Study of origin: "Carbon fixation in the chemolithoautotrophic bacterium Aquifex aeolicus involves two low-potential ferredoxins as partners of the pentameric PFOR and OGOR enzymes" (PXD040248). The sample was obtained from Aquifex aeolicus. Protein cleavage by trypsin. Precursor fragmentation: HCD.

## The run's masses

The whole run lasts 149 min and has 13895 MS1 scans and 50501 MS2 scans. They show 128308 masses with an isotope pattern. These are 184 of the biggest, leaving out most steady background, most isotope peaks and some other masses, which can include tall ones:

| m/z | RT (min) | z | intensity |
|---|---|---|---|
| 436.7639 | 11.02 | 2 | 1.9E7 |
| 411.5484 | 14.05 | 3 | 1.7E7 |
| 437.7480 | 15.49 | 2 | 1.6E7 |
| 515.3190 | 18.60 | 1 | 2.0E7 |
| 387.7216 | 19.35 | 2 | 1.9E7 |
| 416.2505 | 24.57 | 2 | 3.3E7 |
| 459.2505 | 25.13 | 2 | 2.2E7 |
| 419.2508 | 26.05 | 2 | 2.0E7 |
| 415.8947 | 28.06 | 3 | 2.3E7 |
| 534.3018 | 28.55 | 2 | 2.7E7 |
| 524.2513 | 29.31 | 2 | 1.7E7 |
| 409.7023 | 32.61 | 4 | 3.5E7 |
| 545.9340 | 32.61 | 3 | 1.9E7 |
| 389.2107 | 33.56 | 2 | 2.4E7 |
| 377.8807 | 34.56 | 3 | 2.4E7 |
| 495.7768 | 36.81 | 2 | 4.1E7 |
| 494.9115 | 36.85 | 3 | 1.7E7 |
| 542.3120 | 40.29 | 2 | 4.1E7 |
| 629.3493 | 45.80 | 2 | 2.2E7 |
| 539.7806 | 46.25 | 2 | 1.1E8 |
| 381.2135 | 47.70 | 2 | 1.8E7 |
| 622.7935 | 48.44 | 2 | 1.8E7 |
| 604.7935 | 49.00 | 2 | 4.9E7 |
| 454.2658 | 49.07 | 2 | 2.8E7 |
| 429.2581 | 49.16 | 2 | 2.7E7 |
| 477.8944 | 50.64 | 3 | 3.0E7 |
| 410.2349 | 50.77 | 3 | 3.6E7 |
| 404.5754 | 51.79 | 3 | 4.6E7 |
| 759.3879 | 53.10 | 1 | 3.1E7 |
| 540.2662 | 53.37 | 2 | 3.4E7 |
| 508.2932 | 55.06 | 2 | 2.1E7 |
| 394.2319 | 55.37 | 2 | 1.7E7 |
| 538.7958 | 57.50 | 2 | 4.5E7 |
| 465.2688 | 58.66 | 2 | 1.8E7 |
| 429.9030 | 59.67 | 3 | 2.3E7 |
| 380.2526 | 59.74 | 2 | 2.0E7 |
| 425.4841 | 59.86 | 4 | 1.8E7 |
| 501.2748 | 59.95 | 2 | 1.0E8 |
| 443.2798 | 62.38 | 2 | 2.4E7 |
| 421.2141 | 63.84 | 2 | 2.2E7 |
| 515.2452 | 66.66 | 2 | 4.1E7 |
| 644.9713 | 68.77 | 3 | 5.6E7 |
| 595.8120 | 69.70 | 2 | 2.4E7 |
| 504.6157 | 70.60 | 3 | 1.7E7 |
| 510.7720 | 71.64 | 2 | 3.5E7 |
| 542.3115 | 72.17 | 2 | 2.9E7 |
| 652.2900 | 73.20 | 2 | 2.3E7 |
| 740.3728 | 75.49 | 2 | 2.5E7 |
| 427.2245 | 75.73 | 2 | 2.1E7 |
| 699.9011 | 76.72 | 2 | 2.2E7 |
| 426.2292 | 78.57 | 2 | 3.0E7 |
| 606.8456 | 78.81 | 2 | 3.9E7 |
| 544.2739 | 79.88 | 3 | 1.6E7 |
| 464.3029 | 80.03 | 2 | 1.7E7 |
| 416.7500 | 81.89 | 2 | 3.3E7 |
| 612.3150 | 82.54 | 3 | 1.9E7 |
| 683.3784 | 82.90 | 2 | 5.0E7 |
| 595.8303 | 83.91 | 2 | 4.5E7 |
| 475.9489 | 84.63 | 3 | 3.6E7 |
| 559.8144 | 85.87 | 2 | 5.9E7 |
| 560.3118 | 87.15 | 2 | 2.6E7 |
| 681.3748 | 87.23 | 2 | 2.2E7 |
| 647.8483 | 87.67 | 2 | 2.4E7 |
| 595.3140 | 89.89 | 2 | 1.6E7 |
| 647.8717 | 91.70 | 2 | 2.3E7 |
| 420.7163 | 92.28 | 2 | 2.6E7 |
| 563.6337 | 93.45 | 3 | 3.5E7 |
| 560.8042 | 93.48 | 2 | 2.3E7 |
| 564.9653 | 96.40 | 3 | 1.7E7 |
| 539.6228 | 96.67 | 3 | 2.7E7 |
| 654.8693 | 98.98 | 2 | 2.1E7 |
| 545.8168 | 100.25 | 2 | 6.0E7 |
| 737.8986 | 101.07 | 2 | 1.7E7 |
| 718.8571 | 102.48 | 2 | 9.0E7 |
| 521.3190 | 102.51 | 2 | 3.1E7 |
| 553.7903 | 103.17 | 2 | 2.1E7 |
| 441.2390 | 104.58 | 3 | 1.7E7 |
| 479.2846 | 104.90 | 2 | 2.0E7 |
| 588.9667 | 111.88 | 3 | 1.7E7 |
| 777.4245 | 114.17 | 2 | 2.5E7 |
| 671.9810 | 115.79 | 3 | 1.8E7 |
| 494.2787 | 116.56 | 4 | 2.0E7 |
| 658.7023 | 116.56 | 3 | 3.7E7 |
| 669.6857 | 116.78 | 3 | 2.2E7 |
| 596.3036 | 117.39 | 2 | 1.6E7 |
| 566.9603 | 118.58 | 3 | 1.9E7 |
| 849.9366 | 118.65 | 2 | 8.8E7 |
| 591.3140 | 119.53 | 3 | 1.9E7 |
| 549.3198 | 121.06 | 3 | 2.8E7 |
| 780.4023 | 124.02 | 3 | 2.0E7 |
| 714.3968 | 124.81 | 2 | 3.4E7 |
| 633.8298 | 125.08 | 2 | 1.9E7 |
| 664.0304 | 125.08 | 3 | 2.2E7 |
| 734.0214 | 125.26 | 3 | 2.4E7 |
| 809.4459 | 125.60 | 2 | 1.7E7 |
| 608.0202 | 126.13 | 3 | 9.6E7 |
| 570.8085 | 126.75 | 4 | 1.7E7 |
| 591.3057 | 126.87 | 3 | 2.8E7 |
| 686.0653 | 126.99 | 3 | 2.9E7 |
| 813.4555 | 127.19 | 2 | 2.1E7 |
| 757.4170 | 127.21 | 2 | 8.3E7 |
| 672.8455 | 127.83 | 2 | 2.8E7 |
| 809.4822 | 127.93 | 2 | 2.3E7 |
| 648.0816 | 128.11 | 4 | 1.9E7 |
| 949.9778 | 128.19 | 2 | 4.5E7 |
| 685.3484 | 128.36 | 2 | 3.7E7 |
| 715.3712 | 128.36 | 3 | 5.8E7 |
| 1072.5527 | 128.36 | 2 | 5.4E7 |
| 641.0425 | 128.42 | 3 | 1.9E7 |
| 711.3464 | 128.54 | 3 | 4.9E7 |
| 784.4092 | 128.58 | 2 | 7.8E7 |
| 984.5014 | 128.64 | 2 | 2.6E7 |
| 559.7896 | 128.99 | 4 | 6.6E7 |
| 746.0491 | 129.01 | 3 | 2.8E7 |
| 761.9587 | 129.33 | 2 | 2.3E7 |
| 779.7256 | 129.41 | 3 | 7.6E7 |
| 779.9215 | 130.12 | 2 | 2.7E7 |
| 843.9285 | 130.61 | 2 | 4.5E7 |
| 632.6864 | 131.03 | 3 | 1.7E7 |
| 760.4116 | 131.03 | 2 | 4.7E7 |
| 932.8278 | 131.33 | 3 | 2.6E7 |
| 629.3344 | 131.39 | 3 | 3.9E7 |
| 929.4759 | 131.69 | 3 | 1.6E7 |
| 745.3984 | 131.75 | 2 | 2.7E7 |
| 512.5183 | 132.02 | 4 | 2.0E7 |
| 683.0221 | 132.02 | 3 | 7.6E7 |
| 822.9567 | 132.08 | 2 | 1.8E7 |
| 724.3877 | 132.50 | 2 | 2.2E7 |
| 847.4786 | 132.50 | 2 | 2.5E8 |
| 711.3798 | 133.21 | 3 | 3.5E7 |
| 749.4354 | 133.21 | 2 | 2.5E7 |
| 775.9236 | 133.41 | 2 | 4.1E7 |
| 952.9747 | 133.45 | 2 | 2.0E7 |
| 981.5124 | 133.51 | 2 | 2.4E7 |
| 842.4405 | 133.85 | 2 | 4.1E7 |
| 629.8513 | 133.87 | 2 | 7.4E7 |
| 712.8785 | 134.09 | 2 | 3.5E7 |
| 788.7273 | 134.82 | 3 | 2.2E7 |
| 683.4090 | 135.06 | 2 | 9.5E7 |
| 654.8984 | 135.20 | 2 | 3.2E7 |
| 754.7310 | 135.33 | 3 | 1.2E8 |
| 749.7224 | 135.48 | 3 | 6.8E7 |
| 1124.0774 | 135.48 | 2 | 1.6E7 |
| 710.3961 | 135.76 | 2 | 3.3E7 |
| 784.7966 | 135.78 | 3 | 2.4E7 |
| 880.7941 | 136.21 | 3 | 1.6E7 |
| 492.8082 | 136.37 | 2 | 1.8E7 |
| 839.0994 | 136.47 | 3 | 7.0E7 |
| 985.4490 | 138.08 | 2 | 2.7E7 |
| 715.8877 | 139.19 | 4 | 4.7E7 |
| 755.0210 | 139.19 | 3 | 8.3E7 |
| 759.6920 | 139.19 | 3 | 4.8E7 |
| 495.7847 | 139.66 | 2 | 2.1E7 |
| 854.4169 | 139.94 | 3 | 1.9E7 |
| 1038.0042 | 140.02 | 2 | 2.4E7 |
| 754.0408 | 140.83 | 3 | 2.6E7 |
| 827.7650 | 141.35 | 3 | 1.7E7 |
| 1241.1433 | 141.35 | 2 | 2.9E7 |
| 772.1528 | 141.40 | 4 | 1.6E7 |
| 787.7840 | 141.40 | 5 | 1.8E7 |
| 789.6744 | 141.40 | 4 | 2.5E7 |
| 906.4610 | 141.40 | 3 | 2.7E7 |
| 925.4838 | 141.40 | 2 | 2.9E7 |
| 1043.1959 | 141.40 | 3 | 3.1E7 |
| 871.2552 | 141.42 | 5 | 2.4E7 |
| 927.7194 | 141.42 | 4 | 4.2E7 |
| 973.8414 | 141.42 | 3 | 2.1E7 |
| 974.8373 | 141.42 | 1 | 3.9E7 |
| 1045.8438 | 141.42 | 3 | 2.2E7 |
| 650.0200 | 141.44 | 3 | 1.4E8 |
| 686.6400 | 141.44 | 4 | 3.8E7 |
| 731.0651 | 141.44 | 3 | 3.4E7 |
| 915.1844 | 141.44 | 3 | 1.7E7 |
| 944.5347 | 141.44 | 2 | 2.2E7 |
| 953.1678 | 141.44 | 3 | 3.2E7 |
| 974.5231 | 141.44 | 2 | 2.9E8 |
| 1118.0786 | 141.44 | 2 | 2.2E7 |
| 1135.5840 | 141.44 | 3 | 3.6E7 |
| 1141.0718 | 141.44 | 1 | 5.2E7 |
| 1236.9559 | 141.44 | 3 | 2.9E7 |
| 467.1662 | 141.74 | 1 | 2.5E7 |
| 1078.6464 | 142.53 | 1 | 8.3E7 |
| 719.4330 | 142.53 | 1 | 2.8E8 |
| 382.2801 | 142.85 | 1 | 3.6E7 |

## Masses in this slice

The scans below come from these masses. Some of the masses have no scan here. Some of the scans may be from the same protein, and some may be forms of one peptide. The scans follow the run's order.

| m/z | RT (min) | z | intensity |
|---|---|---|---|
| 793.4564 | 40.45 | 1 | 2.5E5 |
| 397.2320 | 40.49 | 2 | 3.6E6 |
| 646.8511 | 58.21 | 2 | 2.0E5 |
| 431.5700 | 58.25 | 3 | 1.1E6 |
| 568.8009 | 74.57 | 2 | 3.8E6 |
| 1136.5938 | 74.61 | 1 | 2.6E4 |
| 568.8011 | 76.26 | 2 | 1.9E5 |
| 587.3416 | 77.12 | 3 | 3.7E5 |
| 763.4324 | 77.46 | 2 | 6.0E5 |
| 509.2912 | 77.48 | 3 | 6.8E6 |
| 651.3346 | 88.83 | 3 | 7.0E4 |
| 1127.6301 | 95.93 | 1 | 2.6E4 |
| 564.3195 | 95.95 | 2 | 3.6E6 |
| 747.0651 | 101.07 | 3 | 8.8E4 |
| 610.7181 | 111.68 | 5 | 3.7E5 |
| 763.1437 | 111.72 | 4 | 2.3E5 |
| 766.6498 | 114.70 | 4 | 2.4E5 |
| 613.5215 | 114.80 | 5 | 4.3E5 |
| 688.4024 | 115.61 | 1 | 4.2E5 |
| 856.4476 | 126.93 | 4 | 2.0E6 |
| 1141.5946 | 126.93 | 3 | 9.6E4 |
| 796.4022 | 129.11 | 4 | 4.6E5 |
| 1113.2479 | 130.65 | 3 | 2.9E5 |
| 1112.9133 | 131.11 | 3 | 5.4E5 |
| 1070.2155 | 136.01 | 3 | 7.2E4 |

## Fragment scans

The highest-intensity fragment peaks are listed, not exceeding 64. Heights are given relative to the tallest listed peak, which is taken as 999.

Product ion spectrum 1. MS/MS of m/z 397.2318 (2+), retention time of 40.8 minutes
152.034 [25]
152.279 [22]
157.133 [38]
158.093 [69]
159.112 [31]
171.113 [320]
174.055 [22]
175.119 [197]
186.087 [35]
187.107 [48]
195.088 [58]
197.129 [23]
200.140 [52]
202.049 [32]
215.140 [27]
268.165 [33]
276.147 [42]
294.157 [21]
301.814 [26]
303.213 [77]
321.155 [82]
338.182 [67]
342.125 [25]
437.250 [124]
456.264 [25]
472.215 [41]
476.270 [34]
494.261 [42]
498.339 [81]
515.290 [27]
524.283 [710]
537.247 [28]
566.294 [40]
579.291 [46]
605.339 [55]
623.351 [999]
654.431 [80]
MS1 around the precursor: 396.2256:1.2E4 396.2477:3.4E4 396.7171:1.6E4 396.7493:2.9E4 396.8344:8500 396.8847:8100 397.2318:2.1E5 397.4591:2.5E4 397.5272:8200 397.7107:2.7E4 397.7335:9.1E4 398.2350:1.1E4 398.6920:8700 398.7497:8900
Peaks accounted for:
158.09,y1-17
159.11,internal VS-28
171.11,b2
175.12,y1
187.11,internal VS
321.16,y2-17
338.18,y2
437.25,y3
524.28,y4
605.34,y5-18
623.35,y5
What it could be:
* AVVSVYR: firm
From: Molybdopterin molybdenumtransferase (moeA1, O66448)

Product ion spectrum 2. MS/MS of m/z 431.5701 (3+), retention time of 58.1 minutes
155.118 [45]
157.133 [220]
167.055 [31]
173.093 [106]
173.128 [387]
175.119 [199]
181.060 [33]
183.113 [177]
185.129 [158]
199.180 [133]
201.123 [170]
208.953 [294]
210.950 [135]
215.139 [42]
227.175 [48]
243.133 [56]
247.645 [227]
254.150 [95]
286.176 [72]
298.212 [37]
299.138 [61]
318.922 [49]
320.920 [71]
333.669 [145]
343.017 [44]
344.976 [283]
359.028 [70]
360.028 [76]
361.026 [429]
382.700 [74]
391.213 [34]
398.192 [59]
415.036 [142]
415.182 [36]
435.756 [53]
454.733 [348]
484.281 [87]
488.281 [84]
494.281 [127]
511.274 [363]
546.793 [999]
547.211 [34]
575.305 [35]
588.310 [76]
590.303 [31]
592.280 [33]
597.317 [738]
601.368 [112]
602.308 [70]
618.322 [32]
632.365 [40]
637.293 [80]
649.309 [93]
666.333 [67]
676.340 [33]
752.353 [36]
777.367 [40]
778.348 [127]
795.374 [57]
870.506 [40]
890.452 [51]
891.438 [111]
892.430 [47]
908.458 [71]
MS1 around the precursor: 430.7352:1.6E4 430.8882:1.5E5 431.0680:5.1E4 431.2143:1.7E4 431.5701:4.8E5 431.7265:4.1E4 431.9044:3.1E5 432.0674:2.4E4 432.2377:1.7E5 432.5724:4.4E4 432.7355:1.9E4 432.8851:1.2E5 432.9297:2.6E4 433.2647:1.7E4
Peaks accounted for:
157.13,internal AI-28
173.09,internal TA
173.13,a2
175.12,y1
183.11,b2-18
185.13,internal AI
199.18,internal IL-28
201.12,b2
215.14,internal LE-28
227.18,internal IL
243.13,internal LE
247.65,y3^2+
254.15,b3-18
286.18,internal TAI
298.21,internal AIL
333.67,y5^2+
398.19,y6^2+
415.18,internal LEGD
454.73,y7^2+
494.28,y3
511.27,y8^2+
546.79,y9^2+
588.31,y10-18^2+
592.28,y4-17
597.32,y10^2+
649.31,y5-17
666.33,y5
777.37,y6-18
778.35,y6-17
795.37,y6
890.45,y7-18
891.44,y7-17
908.46,y7
What it could be:
* VTAILEGDYRR: firm
From: Molybdopterin molybdenumtransferase (moeA1, O66448)

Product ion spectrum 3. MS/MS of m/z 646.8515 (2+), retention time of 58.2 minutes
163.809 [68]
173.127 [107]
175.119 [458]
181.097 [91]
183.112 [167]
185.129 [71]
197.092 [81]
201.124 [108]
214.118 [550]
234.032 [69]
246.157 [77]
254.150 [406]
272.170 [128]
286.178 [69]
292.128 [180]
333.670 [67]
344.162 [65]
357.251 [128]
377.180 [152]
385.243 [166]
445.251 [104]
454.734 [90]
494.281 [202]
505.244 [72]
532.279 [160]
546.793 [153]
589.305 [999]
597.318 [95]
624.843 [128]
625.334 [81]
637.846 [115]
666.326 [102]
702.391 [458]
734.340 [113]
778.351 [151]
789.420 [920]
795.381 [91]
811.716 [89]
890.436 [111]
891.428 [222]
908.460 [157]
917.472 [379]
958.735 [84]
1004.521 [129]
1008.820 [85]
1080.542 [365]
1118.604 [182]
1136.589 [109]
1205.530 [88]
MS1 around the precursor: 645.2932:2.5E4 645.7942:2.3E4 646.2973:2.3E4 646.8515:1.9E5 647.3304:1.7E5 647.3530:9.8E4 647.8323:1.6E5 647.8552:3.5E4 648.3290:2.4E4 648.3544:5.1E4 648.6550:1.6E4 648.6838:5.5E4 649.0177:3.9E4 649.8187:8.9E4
The same neutral mass as scan 2, in a different charge state and at about the same time. The peaks in common include that scan's y3, y5, y5^2+, y6, y7, y7^2+, y9^2+ and y10^2+.
Peaks accounted for:
173.13,a2
175.12,y1
183.11,b2-18
201.12,b2
254.15,b3-18
286.18,internal TAI
333.67,y5^2+
357.25,a4
385.24,b4
454.73,y7^2+
494.28,y3
546.79,y9^2+
597.32,y10^2+
637.85,precursor-18^2+
666.33,y5
778.35,y6-17
795.38,y6
891.43,y7-17
908.46,y7
1004.52,y8-17
What it could be:
* VTAILEGDYRR: firm
From: Molybdopterin molybdenumtransferase (moeA1, O66448)
Probable co-eluting peptide: VNYQSIGSGGGVR, 2+, precursor 647.33. Ions: b2 214.12, b3 377.18, y5 445.25, b4 505.24, y7 589.31, y8 702.39, y9 789.42, y11 1080.54

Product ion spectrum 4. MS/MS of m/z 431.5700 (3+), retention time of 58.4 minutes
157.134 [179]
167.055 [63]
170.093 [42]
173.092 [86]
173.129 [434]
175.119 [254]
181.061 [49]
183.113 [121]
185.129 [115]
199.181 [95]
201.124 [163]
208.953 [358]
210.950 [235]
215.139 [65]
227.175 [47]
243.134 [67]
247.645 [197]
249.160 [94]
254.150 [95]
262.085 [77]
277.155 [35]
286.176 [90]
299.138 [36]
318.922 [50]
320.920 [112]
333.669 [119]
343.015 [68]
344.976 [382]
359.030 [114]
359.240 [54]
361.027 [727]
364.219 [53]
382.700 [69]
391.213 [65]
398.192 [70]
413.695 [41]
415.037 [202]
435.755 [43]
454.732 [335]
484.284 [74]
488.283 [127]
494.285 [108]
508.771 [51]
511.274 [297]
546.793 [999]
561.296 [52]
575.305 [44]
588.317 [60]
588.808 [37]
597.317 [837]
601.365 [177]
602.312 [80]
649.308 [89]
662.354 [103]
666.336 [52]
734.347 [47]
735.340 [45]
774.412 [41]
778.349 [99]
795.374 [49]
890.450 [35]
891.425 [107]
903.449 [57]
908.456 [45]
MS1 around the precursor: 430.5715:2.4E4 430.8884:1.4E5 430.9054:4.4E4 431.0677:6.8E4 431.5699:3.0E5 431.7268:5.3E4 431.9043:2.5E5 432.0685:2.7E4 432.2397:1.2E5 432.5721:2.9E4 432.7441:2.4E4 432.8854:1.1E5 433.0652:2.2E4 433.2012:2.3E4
The same neutral mass as scan 3, at another charge and at about the same time. The peaks in common include that scan's y3, y5, y5^2+, y6, y7, y7^2+, y9^2+ and y10^2+.
Peaks accounted for:
157.13,internal AI-28
173.09,internal TA
173.13,a2
175.12,y1
183.11,b2-18
185.13,internal AI
199.18,internal IL-28
201.12,b2
215.14,internal LE-28
227.18,internal IL
243.13,internal LE
247.65,y3^2+
254.15,b3-18
286.18,internal TAI
333.67,y5^2+
398.19,y6^2+
454.73,y7^2+
494.29,y3
511.27,y8^2+
546.79,y9^2+
588.32,y10-18^2+
588.81,y10-17^2+
597.32,y10^2+
649.31,y5-17
666.34,y5
778.35,y6-17
795.37,y6
890.45,y7-18
891.43,y7-17
908.46,y7
What it could be:
* VTAILEGDYRR: firm
From: Molybdopterin molybdenumtransferase (moeA1, O66448)

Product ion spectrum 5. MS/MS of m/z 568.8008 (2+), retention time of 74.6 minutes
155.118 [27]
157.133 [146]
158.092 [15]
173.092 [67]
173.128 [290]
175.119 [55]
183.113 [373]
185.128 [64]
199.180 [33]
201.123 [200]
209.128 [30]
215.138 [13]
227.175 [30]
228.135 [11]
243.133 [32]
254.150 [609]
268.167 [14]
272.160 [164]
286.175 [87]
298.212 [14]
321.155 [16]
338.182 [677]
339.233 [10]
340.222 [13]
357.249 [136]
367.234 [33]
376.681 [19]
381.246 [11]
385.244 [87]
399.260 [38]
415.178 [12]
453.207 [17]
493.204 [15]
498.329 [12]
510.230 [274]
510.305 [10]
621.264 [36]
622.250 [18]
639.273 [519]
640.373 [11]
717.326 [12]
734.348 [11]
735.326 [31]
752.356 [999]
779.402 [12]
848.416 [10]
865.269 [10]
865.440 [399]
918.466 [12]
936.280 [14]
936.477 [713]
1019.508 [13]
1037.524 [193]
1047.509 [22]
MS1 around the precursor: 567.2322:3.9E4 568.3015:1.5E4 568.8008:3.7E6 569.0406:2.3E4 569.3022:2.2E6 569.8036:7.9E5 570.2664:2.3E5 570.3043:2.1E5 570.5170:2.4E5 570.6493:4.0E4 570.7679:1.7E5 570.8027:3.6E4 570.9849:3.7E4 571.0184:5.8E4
Relative to scan 4, this peptide measures about 156.10 Da lighter. Recurring here: that scan's b2 and y1. Moved by the same mass, divided by the ion's charge: scan 4's y3 to 338.18 (y2 here), y5 to 510.23 (y4 here), y6 to 639.27 (y5 here), y7 to 752.36 (y6 here), y7^2+ to 376.68 (y6^2+ here).
Peaks accounted for:
157.13,internal AI-28
158.09,y1-17
173.09,internal TA
173.13,a2
175.12,y1
183.11,b2-18
185.13,internal AI
199.18,internal IL-28
201.12,b2
215.14,internal LE-28
227.18,internal IL
243.13,internal LE
254.15,b3-18
268.17,internal TAI-18
272.16,b3
286.18,internal TAI
298.21,internal AIL
321.16,y2-17
338.18,y2
357.25,a4
367.23,b4-18
376.68,y6^2+
385.24,b4
399.26,internal TAIL
415.18,internal LEGD
453.21,y3
493.20,y4-17
498.33,b5
510.23,y4
621.26,y5-18
622.25,y5-17
639.27,y5
734.35,y6-18
735.33,y6-17
752.36,y6
848.42,y7-17
865.44,y7
918.47,y8-18
936.48,y8
1019.51,y9-18
1037.52,y9
What it could be:
* VTAILEGDYR: firm
From: Molybdopterin molybdenumtransferase (moeA1, O66448)

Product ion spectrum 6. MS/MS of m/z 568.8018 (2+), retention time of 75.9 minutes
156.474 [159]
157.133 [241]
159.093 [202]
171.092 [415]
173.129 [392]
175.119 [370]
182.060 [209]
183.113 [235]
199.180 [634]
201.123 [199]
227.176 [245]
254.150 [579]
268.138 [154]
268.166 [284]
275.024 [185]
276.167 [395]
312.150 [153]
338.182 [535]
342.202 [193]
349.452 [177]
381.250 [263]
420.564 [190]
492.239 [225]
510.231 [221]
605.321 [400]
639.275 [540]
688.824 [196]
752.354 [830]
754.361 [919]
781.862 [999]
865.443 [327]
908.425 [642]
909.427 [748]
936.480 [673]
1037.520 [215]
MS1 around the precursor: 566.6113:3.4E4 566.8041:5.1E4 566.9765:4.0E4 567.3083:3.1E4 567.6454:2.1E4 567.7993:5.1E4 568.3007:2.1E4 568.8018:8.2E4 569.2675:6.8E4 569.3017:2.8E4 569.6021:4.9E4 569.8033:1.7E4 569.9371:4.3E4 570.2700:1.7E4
The same precursor as scan 5. Shared peaks include scan 5's y1, y2, y4, y5, y6, y7, y8 and y9.
Peaks accounted for:
173.13,a2
175.12,y1
183.11,b2-18
201.12,b2
254.15,b3-18
338.18,y2
510.23,y4
639.28,y5
752.35,y6
865.44,y7
936.48,y8
1037.52,y9
What it could be:
* VTAILEGDYR: firm
From: Molybdopterin molybdenumtransferase (moeA1, O66448)

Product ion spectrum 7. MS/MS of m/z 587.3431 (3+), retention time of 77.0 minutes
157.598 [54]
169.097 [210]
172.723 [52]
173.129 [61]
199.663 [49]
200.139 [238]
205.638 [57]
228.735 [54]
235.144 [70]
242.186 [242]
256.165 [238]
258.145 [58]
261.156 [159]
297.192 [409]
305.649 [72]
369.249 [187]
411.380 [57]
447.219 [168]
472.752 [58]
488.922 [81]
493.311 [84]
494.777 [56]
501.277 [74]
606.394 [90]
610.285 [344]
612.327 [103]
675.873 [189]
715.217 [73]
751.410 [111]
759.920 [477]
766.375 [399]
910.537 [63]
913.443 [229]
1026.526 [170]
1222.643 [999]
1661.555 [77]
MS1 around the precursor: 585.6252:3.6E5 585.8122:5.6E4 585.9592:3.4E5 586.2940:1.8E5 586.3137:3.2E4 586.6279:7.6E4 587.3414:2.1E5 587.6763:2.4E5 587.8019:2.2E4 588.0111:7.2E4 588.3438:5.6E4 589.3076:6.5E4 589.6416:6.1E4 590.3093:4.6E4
Peaks accounted for:
169.10,internal PA
200.14,internal AK
242.19,b2
261.16,y2
297.19,internal KPA
305.65,y5^2+
447.22,y4
493.31,internal PAKPV
606.39,internal PAKPVL
610.29,y5
675.87,y12^2+
751.41,y14-17^2+
759.92,y14^2+
766.38,y7
913.44,y8
1026.53,y9
1222.64,y11
What it could be:
* IKPAKPVLFGVYGENK: firm
From: Molybdopterin molybdenumtransferase (moeA1, O66448)

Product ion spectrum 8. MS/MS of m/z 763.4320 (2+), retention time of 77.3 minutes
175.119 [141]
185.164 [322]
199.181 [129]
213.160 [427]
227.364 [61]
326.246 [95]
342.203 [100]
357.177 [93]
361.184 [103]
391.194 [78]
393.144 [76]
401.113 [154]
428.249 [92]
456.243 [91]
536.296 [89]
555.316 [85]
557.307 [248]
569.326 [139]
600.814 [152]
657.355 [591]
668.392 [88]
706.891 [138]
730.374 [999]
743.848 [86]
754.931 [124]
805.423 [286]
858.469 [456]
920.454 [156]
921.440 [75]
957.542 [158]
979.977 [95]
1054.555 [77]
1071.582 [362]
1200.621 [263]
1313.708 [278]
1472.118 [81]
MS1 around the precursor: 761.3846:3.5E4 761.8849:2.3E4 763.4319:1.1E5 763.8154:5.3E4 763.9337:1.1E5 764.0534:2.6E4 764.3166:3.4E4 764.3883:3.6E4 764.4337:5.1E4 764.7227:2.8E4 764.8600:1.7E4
Peaks accounted for:
175.12,y1
185.16,a2
213.16,b2
326.25,b3
342.20,internal VLE
357.18,y6-17^2+
391.19,y3
456.24,internal VLEN
536.30,y9^2+
569.33,b5
600.81,y10^2+
657.36,y11^2+
668.39,b6
706.89,y12^2+
730.37,y6
858.47,y7
957.54,y8
1054.56,y9-17
1071.58,y9
1200.62,y10
1313.71,y11
What it could be:
* IVLENVKPLESER: firm
From: Molybdopterin molybdenumtransferase (moeA1, O66448)

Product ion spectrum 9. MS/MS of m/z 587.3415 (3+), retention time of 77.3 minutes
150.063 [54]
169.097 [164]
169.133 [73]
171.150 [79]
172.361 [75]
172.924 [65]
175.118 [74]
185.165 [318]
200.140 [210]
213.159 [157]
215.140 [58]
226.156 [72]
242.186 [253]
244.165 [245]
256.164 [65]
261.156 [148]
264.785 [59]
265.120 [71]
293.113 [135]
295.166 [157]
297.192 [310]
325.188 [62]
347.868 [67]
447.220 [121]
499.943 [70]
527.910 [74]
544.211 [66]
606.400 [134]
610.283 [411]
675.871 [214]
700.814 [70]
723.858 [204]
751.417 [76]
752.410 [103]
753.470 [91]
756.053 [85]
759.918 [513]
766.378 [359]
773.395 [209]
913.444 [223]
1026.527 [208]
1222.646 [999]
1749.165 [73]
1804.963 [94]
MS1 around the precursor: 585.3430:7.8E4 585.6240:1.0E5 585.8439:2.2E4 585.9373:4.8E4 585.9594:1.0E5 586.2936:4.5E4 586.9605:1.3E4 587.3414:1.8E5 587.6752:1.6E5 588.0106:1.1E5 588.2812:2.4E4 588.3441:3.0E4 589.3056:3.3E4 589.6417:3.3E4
The same precursor as scan 7 and at about the same time. Shared peaks include that scan's y4, y5, y7, y8, y9, y11, y12^2+ and y14^2+.
Peaks accounted for:
169.10,internal PA
185.17,internal VL-28
200.14,internal AK
213.16,internal VL
226.16,internal KP
242.19,b2
261.16,y2
297.19,internal KPA
447.22,y4
606.40,internal PAKPVL
610.28,y5
675.87,y12^2+
759.92,y14^2+
766.38,y7
913.44,y8
1026.53,y9
1222.65,y11
What it could be:
* IKPAKPVLFGVYGENK: firm
From: Molybdopterin molybdenumtransferase (moeA1, O66448)

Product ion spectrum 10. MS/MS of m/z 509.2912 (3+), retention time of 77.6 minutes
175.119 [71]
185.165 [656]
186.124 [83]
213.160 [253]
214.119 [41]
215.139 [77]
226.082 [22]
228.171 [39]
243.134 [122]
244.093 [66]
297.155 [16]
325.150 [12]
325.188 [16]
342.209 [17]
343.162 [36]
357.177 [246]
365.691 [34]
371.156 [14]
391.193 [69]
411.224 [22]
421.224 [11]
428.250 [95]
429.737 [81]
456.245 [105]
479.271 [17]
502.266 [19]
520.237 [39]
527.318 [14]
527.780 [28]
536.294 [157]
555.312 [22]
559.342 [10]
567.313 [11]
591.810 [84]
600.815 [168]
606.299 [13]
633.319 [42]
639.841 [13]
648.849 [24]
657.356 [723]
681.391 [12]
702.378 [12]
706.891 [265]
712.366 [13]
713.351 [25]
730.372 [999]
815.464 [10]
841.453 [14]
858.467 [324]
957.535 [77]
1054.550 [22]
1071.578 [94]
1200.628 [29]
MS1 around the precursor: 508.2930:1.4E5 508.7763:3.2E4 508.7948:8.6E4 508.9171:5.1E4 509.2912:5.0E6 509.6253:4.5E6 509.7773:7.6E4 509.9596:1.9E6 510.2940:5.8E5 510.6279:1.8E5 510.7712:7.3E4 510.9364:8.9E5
Same neutral mass as scan 8, in a different charge state and at about the same time. The peaks in common include scan 8's y7, y8, y9, y9^2+, y10, y10^2+, y11^2+ and y12^2+.
Peaks accounted for:
175.12,y1
185.17,a2
186.12,internal NV-28
213.16,b2
214.12,internal NV
215.14,internal LE-28
226.08,internal EN-18
228.17,internal VK
243.13,internal LE
244.09,internal EN
325.15,internal ENV-18
343.16,internal ENV
357.18,y6-17^2+
365.69,y6^2+
391.19,y3
421.22,y7-17^2+
429.74,y7^2+
456.25,internal VLEN
479.27,y8^2+
520.24,y4
527.78,y9-17^2+
536.29,y9^2+
591.81,y10-18^2+
600.82,y10^2+
633.32,y5
648.85,y11-17^2+
657.36,y11^2+
706.89,y12^2+
712.37,y6-18
713.35,y6-17
730.37,y6
858.47,y7
957.54,y8
1054.55,y9-17
1071.58,y9
1200.63,y10
What it could be:
* IVLENVKPLESER: firm
From: Molybdopterin molybdenumtransferase (moeA1, O66448)

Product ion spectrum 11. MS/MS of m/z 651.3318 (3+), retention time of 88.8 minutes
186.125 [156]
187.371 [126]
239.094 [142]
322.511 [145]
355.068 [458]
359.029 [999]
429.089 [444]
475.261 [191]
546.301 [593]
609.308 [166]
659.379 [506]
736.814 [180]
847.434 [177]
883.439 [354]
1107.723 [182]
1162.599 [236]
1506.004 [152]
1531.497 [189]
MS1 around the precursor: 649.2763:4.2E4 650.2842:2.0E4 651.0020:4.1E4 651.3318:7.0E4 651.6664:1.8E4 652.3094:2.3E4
Peaks accounted for:
186.13,b2
475.26,y4
546.30,y5
659.38,y6
847.43,y8
883.44,y15^2+
What it could be:
* GKEIRPYEMGMLASVNR via the M+1 peak: good
From: Molybdopterin molybdenumtransferase (moeA1, O66448)

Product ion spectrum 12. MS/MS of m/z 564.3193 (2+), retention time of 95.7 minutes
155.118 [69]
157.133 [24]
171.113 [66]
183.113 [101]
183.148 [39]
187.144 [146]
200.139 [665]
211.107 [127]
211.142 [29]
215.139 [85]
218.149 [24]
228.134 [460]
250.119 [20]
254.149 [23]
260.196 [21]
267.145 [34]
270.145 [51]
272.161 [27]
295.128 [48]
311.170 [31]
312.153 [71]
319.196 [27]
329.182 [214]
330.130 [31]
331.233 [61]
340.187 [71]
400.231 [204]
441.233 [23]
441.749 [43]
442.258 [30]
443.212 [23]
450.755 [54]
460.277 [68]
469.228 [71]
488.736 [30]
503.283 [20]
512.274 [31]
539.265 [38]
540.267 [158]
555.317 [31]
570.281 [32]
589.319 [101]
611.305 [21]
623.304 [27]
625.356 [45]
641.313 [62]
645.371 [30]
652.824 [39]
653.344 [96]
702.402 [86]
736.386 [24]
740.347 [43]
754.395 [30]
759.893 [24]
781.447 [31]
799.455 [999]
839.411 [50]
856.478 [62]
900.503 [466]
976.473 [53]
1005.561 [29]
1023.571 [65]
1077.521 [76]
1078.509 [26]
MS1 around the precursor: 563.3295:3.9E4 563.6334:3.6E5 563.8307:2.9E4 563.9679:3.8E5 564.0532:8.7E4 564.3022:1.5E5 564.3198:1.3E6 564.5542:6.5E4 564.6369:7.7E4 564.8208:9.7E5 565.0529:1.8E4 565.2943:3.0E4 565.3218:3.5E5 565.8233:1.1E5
Peaks accounted for:
187.14,internal LT-28
200.14,a2
211.11,b2-17
215.14,internal LT
228.13,b2
260.20,y2
311.17,b3-18
312.15,b3-17
329.18,b3
330.13,internal EEA
331.23,y3
340.19,internal PLE
400.23,y7^2+
441.23,internal TPLE
441.75,y8-18^2+
443.21,internal LEEA
450.76,y8^2+
460.28,y4
469.23,internal PLEE
540.27,internal PLEEA
555.32,precursor-18^2+
589.32,y5
702.40,y6
781.45,y7-18
799.46,y7
900.50,y8
What it could be:
* NLTPLEEALK: firm
From: Molybdopterin molybdenumtransferase (moeA1, O66448)
Probable co-eluting peptide: GITINITHVEYETAK, 3+, precursor 563.63. Ions: b2 171.11, y2 218.15, b3 272.16, y3 319.20, y5 611.31, y6 740.35, y7 839.41, y8 976.47, y9 1077.52

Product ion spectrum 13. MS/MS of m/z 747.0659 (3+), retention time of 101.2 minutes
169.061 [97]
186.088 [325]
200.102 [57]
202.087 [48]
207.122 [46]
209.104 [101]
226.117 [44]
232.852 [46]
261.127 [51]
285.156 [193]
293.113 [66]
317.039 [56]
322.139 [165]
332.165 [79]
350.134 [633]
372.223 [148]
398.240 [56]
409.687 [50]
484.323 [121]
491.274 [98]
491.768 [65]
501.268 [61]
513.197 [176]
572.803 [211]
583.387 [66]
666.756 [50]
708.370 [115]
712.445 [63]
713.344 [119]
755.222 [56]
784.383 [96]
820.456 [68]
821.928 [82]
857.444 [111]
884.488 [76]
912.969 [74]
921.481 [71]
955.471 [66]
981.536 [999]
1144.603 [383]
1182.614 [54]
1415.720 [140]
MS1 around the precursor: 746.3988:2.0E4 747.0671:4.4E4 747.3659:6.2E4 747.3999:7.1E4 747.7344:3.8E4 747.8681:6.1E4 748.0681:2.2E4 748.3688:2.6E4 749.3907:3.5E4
Peaks accounted for:
169.06,b2-17
186.09,b2
285.16,b3
372.22,y3
398.24,b4
501.27,y4
708.37,y13^2+
713.34,y6
784.38,y7
821.93,y16^2+
857.44,y17^2+
912.97,y18-17^2+
921.48,y18^2+
1415.72,y13
What it could be:
* GQVLQAGGIPHNLGIAPDEPQK: good
From: Molybdopterin molybdenumtransferase (moeA1, O66448)

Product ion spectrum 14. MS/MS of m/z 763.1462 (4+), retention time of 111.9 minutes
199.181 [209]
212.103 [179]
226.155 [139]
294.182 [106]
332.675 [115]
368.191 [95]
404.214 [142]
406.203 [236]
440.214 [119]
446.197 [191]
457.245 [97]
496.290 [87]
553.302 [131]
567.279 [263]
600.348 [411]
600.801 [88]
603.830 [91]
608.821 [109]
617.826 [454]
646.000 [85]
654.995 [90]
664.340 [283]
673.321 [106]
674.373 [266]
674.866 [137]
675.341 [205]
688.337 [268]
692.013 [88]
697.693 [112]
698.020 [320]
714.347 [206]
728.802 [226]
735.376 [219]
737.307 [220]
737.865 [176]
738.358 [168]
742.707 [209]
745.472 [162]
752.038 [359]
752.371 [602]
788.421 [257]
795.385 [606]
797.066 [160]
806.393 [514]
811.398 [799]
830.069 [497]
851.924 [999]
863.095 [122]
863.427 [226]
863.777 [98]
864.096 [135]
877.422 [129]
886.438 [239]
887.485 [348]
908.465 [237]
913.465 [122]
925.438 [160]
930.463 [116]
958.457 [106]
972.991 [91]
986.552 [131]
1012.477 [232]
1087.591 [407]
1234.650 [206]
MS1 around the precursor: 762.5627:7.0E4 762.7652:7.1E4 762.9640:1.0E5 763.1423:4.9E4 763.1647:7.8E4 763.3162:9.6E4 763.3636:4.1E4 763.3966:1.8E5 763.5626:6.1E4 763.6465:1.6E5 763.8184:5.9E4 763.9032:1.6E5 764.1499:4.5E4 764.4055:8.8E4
Peaks accounted for:
226.16,b2
553.30,b11^2+
600.35,y5
608.82,b12-18^2+
617.83,b12^2+
674.37,b13^2+
688.34,y11^2+
737.87,y12^2+
745.47,b7
788.42,b15^2+
795.39,y13^2+
851.92,y14^2+
863.43,y23^3+
908.47,y15^2+
972.99,y16^2+
1087.59,b11-18
1234.65,b12
What it could be:
* KPHVGILSTGDEILDVC(+57.02)EEQTKPSQIR: good
From: Molybdopterin molybdenumtransferase (moeA1, O66448)

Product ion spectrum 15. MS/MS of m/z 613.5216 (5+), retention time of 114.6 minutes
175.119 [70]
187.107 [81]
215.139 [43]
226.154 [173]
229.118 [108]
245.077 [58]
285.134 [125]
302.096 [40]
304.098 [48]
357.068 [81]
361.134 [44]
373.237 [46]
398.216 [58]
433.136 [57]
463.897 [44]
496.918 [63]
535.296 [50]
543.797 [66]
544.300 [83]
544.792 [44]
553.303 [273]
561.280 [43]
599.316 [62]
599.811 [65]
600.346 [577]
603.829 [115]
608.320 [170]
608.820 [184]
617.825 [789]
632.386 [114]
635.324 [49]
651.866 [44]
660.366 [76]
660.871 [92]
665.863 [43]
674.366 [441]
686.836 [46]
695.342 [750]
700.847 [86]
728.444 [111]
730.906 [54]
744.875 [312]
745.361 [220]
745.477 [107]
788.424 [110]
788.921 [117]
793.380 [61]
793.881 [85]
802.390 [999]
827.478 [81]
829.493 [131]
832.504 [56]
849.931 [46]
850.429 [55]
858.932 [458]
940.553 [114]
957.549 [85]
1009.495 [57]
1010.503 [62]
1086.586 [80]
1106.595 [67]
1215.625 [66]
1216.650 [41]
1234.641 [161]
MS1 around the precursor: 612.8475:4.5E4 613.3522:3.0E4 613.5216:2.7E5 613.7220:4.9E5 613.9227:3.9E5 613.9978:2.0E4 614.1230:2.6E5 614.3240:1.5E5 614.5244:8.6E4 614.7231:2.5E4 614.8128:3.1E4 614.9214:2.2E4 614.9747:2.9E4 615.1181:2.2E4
Relative to scan 14, this peptide measures about 14.02 Da heavier. The peaks in common include that scan's b2, b7, b11^2+, b12, b12^2+, b13^2+, b15^2+ and y5. Shifted by that mass, divided by the ion's charge: that scan's y11^2+ to 695.34, y12^2+ to 744.88, y13^2+ to 802.39, y14^2+ to 858.93.
Peaks accounted for:
175.12,y1
226.15,b2
229.12,internal LD
245.08,internal DE
302.10,internal GDE
304.10,internal C(+71.04)E
361.13,internal STGD
373.24,b7^2+
433.14,internal C(+71.04)EE
463.90,y11^3+
496.92,y12^3+
543.80,y9^2+
544.30,b11-18^2+
544.79,b11-17^2+
553.30,b11^2+
599.32,y10-18^2+
599.81,y10-17^2+
600.35,y5
608.32,y10^2+
608.82,b12-18^2+
617.83,b12^2+
632.39,b6
674.37,b13^2+
686.84,y11-17^2+
695.34,y11^2+
728.44,y6
730.91,b14^2+
744.88,y12^2+
745.48,b7
788.42,b15^2+
788.92,b15^2+ isotope
793.38,y13-18^2+
793.88,y13-17^2+
802.39,y13^2+
829.49,y7
832.50,b8
849.93,y14-18^2+
850.43,y14-18^2+ isotope
858.93,y14^2+
957.55,y8
1086.59,y9
1215.63,y10
1234.64,b12
What it could be:
* KPHVGILSTGDEILDVC(+71.04)EEQTKPSQIR: good
From: Molybdopterin molybdenumtransferase (moeA1, O66448)

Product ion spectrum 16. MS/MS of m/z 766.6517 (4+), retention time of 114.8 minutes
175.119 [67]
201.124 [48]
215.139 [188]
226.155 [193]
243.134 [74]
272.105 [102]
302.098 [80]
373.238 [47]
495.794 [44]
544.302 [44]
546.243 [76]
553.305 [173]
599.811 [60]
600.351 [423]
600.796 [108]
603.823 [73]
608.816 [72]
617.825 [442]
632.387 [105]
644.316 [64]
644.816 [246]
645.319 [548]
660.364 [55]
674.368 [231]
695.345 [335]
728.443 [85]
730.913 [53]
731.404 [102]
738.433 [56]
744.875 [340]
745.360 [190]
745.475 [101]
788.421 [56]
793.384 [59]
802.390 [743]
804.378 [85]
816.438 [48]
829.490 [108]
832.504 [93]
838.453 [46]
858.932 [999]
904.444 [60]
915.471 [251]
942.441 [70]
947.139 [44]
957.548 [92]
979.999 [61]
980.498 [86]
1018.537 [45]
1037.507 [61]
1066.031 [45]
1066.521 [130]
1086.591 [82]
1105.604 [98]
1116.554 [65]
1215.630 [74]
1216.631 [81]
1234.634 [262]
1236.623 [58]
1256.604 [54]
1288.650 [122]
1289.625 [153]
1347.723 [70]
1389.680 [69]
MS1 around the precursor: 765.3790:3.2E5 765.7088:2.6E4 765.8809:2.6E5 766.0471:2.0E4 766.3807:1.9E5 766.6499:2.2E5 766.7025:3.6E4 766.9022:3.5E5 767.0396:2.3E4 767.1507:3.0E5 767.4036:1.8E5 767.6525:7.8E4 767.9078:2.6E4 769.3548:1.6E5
Same neutral mass as scan 15, at another charge and at about the same time. Recurring here: that scan's y7, y8, y9, y10, y11^2+, y12^2+, y13^2+ and y14^2+.
Peaks accounted for:
175.12,y1
201.12,internal LS
215.14,internal EI-28
226.16,b2
243.13,internal EI
302.10,internal GDE
373.24,b7^2+
495.79,b10^2+
544.30,b11-18^2+
553.31,b11^2+
599.81,y10-17^2+
600.35,y5
608.82,b12-18^2+
617.83,b12^2+
632.39,b6
674.37,b13^2+
695.35,y11^2+
728.44,y6
730.91,b14^2+
744.88,y12^2+
745.48,b7
788.42,b15^2+
793.38,y13-18^2+
802.39,y13^2+
829.49,y7
832.50,b8
858.93,y14^2+
915.47,y15^2+
957.55,y8
980.00,y16^2+
980.50,b18-18^2+
1037.51,y17^2+
1066.03,y18^2+
1086.59,y9
1105.60,b11
1116.55,y19^2+
1215.63,y10
1216.63,b12-18
1234.63,b12
1347.72,b13
1389.68,y11
What it could be:
* KPHVGILSTGDEILDVC(+71.04)EEQTKPSQIR: good
From: Molybdopterin molybdenumtransferase (moeA1, O66448)

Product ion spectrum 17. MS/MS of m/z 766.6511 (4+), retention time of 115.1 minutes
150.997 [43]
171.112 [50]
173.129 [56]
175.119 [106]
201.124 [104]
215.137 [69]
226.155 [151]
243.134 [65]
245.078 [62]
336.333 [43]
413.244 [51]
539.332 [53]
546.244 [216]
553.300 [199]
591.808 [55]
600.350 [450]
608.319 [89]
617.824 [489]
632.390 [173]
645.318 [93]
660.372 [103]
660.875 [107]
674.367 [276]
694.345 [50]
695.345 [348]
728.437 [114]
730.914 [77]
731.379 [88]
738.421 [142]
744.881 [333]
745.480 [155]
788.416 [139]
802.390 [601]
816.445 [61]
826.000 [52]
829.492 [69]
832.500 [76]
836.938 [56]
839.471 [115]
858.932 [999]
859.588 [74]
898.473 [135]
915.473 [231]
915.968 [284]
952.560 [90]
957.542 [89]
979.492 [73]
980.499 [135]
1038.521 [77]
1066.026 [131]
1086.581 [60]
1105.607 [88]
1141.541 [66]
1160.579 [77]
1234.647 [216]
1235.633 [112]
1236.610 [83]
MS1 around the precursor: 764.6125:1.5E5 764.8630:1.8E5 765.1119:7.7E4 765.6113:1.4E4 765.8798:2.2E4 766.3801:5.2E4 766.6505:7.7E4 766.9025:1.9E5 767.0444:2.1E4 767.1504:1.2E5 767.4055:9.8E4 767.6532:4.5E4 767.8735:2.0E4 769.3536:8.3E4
The same precursor as scan 16 and at about the same time. Shared peaks include scan 16's y8, y9, y11^2+, y12^2+, y13^2+, y14^2+, y15^2+ and y18^2+.
Peaks accounted for:
171.11,internal GI
173.13,internal LS-28
175.12,y1
201.12,internal LS
215.14,internal EI-28
226.16,b2
243.13,internal EI
245.08,internal DE
553.30,b11^2+
600.35,y5
608.32,y10^2+
617.82,b12^2+
632.39,b6
674.37,b13^2+
695.35,y11^2+
728.44,y6
730.91,b14^2+
744.88,y12^2+
745.48,b7
788.42,b15^2+
802.39,y13^2+
829.49,y7
832.50,b8
858.93,y14^2+
915.47,y15^2+
915.97,b17-18^2+
957.54,y8
980.50,b18-18^2+
1066.03,y18^2+
1086.58,y9
1105.61,b11
1234.65,b12
What it could be:
* KPHVGILSTGDEILDVC(+71.04)EEQTKPSQIR: good
From: Molybdopterin molybdenumtransferase (moeA1, O66448)

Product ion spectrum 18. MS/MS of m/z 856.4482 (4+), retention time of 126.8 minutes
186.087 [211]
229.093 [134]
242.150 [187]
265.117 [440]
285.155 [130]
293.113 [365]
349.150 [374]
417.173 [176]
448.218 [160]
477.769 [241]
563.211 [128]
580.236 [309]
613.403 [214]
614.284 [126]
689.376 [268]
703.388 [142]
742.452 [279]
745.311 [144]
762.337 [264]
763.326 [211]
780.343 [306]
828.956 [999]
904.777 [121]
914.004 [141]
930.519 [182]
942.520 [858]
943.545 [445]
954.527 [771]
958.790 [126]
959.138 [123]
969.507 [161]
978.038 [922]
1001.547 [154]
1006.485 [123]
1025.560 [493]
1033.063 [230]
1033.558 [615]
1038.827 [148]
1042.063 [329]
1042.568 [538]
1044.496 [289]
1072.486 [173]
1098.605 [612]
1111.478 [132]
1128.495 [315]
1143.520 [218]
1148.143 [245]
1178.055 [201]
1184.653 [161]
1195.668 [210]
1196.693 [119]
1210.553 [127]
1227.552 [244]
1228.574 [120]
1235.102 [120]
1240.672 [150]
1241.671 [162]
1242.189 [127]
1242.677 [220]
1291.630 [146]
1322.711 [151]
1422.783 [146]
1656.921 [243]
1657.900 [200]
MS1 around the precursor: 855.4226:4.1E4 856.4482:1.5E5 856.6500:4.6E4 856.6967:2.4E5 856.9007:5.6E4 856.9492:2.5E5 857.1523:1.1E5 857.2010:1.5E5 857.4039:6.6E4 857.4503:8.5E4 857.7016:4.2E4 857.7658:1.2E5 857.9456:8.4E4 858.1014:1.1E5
Peaks accounted for:
186.09,internal GQ
229.09,internal NN
242.15,internal LQ
265.12,internal YT
285.16,internal GQV
349.15,internal YGQ
417.17,b4
448.22,internal VYGQ
477.77,y8^2+
563.21,b5-17
580.24,b5
613.40,y5
703.39,y13-17^2+
742.45,y6
762.34,b7-18
763.33,b7-17
780.34,b7
828.96,y15^2+
914.00,y17^2+
942.52,y18^2+
954.53,y8
978.04,y19^2+
1025.56,y9
1033.06,y20-18^2+
1033.56,y20-17^2+
1042.06,y20^2+
1042.57,y20^2+ isotope
1098.61,y21^2+
1111.48,b10-17
1128.50,b10
1148.14,y22^2+
1195.67,y11
1210.55,b11-17
1227.55,b11
1240.67,y24^2+
1422.78,y13
1656.92,y15
What it could be:
* TSNNYTVYGQVLQAGGIPHNLGIAPDEPQKLK: firm
From: Molybdopterin molybdenumtransferase (moeA1, O66448)

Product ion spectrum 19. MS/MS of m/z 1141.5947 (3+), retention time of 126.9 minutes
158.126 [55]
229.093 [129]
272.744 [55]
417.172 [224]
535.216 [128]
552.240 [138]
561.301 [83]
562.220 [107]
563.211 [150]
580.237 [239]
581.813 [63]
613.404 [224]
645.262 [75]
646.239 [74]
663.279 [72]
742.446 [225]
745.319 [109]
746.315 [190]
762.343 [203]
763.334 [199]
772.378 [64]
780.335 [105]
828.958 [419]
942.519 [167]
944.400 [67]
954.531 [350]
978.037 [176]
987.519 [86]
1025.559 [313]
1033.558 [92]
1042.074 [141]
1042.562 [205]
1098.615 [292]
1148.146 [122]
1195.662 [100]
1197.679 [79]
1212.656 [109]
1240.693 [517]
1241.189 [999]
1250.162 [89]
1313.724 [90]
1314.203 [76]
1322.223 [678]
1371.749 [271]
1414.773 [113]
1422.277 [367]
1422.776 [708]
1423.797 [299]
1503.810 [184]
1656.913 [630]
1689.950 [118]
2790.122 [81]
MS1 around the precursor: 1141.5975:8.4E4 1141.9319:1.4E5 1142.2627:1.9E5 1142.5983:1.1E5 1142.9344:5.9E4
The same neutral mass as scan 18, in a different charge state and at about the same time. The peaks in common include that scan's y15, y15^2+, y18^2+, y19^2+, y20^2+, y21^2+, y22^2+ and y24^2+.
Peaks accounted for:
229.09,internal NN
417.17,b4
552.24,a5
562.22,b5-18
563.21,b5-17
580.24,b5
613.40,y5
663.28,b6-18
742.45,y6
762.34,b7-18
763.33,b7-17
828.96,y15^2+
942.52,y18^2+
954.53,y8
978.04,y19^2+
1025.56,y9
1033.56,y20-17^2+
1042.07,y20^2+
1098.62,y21^2+
1148.15,y22^2+
1195.66,y11
1240.69,y24^2+
1241.19,y24^2+ isotope
1313.72,y25-17^2+
1322.22,y25^2+
1371.75,y26^2+
1422.28,y27^2+
1422.78,y13
1503.81,y28^2+
1656.91,y15
What it could be:
* TSNNYTVYGQVLQAGGIPHNLGIAPDEPQKLK: firm
From: Molybdopterin molybdenumtransferase (moeA1, O66448)

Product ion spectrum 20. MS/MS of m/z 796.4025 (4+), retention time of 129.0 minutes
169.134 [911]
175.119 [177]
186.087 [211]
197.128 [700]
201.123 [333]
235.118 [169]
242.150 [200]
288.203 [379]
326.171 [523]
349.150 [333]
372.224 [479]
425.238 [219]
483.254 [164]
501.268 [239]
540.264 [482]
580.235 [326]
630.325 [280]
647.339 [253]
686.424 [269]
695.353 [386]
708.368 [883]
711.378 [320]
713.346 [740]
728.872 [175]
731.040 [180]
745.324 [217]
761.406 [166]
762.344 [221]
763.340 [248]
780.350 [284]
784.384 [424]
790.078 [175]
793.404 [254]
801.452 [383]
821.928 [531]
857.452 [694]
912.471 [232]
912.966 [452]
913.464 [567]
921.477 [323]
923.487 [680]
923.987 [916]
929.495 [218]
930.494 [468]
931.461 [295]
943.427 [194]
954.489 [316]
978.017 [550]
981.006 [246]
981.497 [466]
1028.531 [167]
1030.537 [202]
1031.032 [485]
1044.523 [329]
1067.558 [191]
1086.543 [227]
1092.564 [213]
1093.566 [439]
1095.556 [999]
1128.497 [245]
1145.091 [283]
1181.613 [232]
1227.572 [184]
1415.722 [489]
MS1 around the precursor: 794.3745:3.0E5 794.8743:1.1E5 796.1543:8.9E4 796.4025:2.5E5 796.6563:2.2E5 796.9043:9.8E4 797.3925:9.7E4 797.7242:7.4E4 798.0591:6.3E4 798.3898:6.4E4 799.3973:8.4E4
Peaks accounted for:
186.09,internal AGG
242.15,internal GIA
349.15,internal YGQ
372.22,y3
483.25,y4-18
501.27,y4
580.24,b5
708.37,y13^2+
713.35,y6
762.34,b7-18
763.34,b7-18 isotope
780.35,b7
784.38,y7
821.93,y16^2+
857.45,y17^2+
912.47,y18-18^2+
912.97,y18-17^2+
913.46,y18-17^2+ isotope
921.48,y18^2+
943.43,b8
954.49,y9
978.02,y19^2+
1067.56,y10
1128.50,b10
1181.61,y11
1227.57,b11
1415.72,y13
What it could be:
* TSNNYTVYGQVLQAGGIPHNLGIAPDEPQK via the M+1 peak: firm
From: Molybdopterin molybdenumtransferase (moeA1, O66448)

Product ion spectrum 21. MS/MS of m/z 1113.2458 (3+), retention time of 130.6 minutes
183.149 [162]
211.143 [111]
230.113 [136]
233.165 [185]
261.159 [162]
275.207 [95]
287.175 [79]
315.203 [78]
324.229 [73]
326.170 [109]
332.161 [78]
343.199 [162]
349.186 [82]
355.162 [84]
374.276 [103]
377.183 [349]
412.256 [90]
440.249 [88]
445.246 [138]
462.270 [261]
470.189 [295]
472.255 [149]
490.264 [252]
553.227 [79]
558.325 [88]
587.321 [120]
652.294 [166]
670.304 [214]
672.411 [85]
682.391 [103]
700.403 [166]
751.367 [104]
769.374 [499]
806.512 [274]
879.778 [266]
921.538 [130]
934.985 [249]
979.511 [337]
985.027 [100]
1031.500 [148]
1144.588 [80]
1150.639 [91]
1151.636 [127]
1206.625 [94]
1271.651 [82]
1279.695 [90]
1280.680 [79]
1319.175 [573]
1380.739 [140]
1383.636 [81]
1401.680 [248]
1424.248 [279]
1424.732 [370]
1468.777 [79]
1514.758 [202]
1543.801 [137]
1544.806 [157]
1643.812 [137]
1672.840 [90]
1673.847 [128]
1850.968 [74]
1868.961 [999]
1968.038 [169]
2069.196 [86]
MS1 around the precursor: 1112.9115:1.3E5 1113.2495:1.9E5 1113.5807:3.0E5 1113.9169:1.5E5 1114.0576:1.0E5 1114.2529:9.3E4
Peaks accounted for:
183.15,internal PI-28
211.14,internal PI
230.11,internal TQ
233.17,a2
261.16,b2
275.21,y2
326.17,internal PVE
355.16,internal PEGA
374.28,y3
377.18,internal FTGA
462.27,a5
470.19,internal PEGAD
472.26,b5-18
490.26,b5
587.32,b6
672.41,a7
682.39,b7-18
700.40,b7
806.51,y7
921.54,y8
934.99,y16^2+
1150.64,y10
1151.64,y10 isotope
1279.70,y11
1319.18,y24^2+
1380.74,y12
1424.25,y26^2+
1468.78,b15
1543.80,y13
1544.81,y13 isotope
1672.84,y14
1673.85,y14 isotope
1850.97,y16-18
1868.96,y16
1968.04,y17
What it could be:
* IFTGAPIPEGADTVVPVEYTETQDGYVIVKK via the M+1 peak: firm
From: Molybdopterin molybdenumtransferase (moeA1, O66448)

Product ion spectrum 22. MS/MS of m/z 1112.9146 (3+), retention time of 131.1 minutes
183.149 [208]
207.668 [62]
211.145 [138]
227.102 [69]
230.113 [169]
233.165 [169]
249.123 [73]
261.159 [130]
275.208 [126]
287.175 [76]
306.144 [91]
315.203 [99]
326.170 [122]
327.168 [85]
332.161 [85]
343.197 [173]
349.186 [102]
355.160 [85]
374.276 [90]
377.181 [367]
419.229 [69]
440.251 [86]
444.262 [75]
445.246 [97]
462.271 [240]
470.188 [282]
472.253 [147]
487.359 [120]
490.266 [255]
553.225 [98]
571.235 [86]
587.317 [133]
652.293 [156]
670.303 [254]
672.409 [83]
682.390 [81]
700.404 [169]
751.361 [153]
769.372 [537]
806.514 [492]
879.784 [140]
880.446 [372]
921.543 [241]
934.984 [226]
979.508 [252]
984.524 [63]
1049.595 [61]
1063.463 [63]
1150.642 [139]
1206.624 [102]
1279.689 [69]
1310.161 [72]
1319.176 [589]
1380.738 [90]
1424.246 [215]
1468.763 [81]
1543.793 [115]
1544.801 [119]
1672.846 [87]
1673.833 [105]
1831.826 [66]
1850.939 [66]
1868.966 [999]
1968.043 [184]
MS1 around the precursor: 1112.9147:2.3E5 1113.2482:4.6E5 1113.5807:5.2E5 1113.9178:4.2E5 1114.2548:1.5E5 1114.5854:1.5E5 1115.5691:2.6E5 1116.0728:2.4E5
Peaks accounted for:
183.15,internal PI-28
211.15,internal PI
227.10,internal PE
230.11,internal TQ
233.17,a2
249.12,internal FT
261.16,b2
275.21,y2
306.14,internal FTG
326.17,internal PVE
327.17,internal TGAP
355.16,internal PEGA
374.28,y3
377.18,internal FTGA
419.23,b4
462.27,a5
470.19,internal PEGAD
472.25,b5-18
487.36,y4
490.27,b5
571.24,internal PEGADT
587.32,b6
672.41,a7
682.39,b7-18
700.40,b7
806.51,y7
921.54,y8
934.98,y16^2+
984.52,y17^2+
1049.60,y9
1150.64,y10
1279.69,y11
1310.16,y24-18^2+
1319.18,y24^2+
1380.74,y12
1424.25,y26^2+
1468.76,b15
1543.79,y13
1544.80,y13 isotope
1672.85,y14
1850.94,y16-18
1868.97,y16
1968.04,y17
What it could be:
* IFTGAPIPEGADTVVPVEYTETQDGYVIVKK: firm
From: Molybdopterin molybdenumtransferase (moeA1, O66448)

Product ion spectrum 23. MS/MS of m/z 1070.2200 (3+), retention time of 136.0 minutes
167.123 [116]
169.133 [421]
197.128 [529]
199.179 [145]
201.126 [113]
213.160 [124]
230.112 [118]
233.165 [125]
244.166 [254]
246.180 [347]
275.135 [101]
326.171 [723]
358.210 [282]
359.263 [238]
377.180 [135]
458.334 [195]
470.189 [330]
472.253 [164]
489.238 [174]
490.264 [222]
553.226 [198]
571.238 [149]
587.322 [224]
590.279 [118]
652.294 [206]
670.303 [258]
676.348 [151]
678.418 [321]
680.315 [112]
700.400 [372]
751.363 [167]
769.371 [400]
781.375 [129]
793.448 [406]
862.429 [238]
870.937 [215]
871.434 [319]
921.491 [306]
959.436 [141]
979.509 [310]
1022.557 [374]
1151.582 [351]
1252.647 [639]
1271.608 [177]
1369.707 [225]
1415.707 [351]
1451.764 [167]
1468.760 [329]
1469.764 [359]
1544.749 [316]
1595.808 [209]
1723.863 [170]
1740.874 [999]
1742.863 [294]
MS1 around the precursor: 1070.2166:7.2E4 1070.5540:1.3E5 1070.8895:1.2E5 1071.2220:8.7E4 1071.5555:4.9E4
Relative to scan 22, the neutral mass is about 128.08 Da lighter. Recurring here: scan 22's b5, b6, b7 and b15. Moved by the same mass: that scan's y7 to 678.42 (y6 here), y8 to 793.45 (y7 here), y9 to 921.49 (y8 here), y10 to 1022.56 (y9 here), y11 to 1151.58 (y10 here).
Peaks accounted for:
169.13,internal VP-28
197.13,internal VP
213.16,internal VI
230.11,internal TQ
233.17,a2
246.18,y2
326.17,internal PVE
359.26,y3
377.18,internal FTGA
458.33,y4
470.19,internal PEGAD
472.25,b5-18
490.26,b5
571.24,internal PEGADT
587.32,b6
590.28,internal PVEYT
678.42,y6
700.40,b7
793.45,y7
862.43,y15-17^2+
870.94,y15^2+
871.43,y15^2+ isotope
921.49,y8
1022.56,y9
1151.58,y10
1252.65,y11
1369.71,b14
1415.71,y12
1468.76,b15
1469.76,b15 isotope
1544.75,y13
1723.86,y15-17
1740.87,y15
What it could be:
* IFTGAPIPEGADTVVPVEYTETQDGYVIVK: firm
From: Molybdopterin molybdenumtransferase (moeA1, O66448)

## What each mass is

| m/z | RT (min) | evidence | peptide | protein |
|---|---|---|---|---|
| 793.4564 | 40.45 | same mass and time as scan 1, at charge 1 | AVVSVYR | moeA1 |
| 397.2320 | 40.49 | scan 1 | AVVSVYR | moeA1 |
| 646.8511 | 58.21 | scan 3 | VTAILEGDYRR | moeA1 |
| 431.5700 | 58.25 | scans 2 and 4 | VTAILEGDYRR | moeA1 |
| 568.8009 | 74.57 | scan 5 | VTAILEGDYR | moeA1 |
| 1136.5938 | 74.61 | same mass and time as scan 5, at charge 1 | VTAILEGDYR | moeA1 |
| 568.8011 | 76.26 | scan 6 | VTAILEGDYR | moeA1 |
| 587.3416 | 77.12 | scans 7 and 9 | IKPAKPVLFGVYGENK | moeA1 |
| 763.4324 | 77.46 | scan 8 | IVLENVKPLESER | moeA1 |
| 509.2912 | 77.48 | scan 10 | IVLENVKPLESER | moeA1 |
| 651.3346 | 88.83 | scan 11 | GKEIRPYEMGMLASVNR via the M+1 peak | moeA1 |
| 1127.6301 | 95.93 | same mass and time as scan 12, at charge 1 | NLTPLEEALK | moeA1 |
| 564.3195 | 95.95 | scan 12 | NLTPLEEALK | moeA1 |
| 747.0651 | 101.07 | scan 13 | GQVLQAGGIPHNLGIAPDEPQK | moeA1 |
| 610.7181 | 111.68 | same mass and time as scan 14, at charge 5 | KPHVGILSTGDEILDVC(+57.02)EEQTKPSQIR | moeA1 |
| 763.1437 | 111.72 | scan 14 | KPHVGILSTGDEILDVC(+57.02)EEQTKPSQIR | moeA1 |
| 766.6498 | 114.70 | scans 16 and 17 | KPHVGILSTGDEILDVC(+71.04)EEQTKPSQIR | moeA1 |
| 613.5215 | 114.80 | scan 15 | KPHVGILSTGDEILDVC(+71.04)EEQTKPSQIR | moeA1 |
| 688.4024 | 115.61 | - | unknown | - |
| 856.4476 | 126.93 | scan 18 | TSNNYTVYGQVLQAGGIPHNLGIAPDEPQKLK | moeA1 |
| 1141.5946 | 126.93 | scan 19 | TSNNYTVYGQVLQAGGIPHNLGIAPDEPQKLK | moeA1 |
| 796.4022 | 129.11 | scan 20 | TSNNYTVYGQVLQAGGIPHNLGIAPDEPQK via the M+1 peak | moeA1 |
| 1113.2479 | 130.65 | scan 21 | IFTGAPIPEGADTVVPVEYTETQDGYVIVKK via the M+1 peak | moeA1 |
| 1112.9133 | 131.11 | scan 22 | IFTGAPIPEGADTVVPVEYTETQDGYVIVKK | moeA1 |
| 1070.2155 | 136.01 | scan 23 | IFTGAPIPEGADTVVPVEYTETQDGYVIVK | moeA1 |

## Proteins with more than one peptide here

- Scans 1, 2, 3, 4, 5, 6, 7, 8, 9, 10, 11, 12, 13, 14, 15, 16, 17, 18, 19, 20, 21, 22 and 23: 13 peptides of Molybdopterin molybdenumtransferase (moeA1, O66448). These scans cover residues 3-25, 95-125, 150-232, 276-291 and 329-339 of its 402 residues.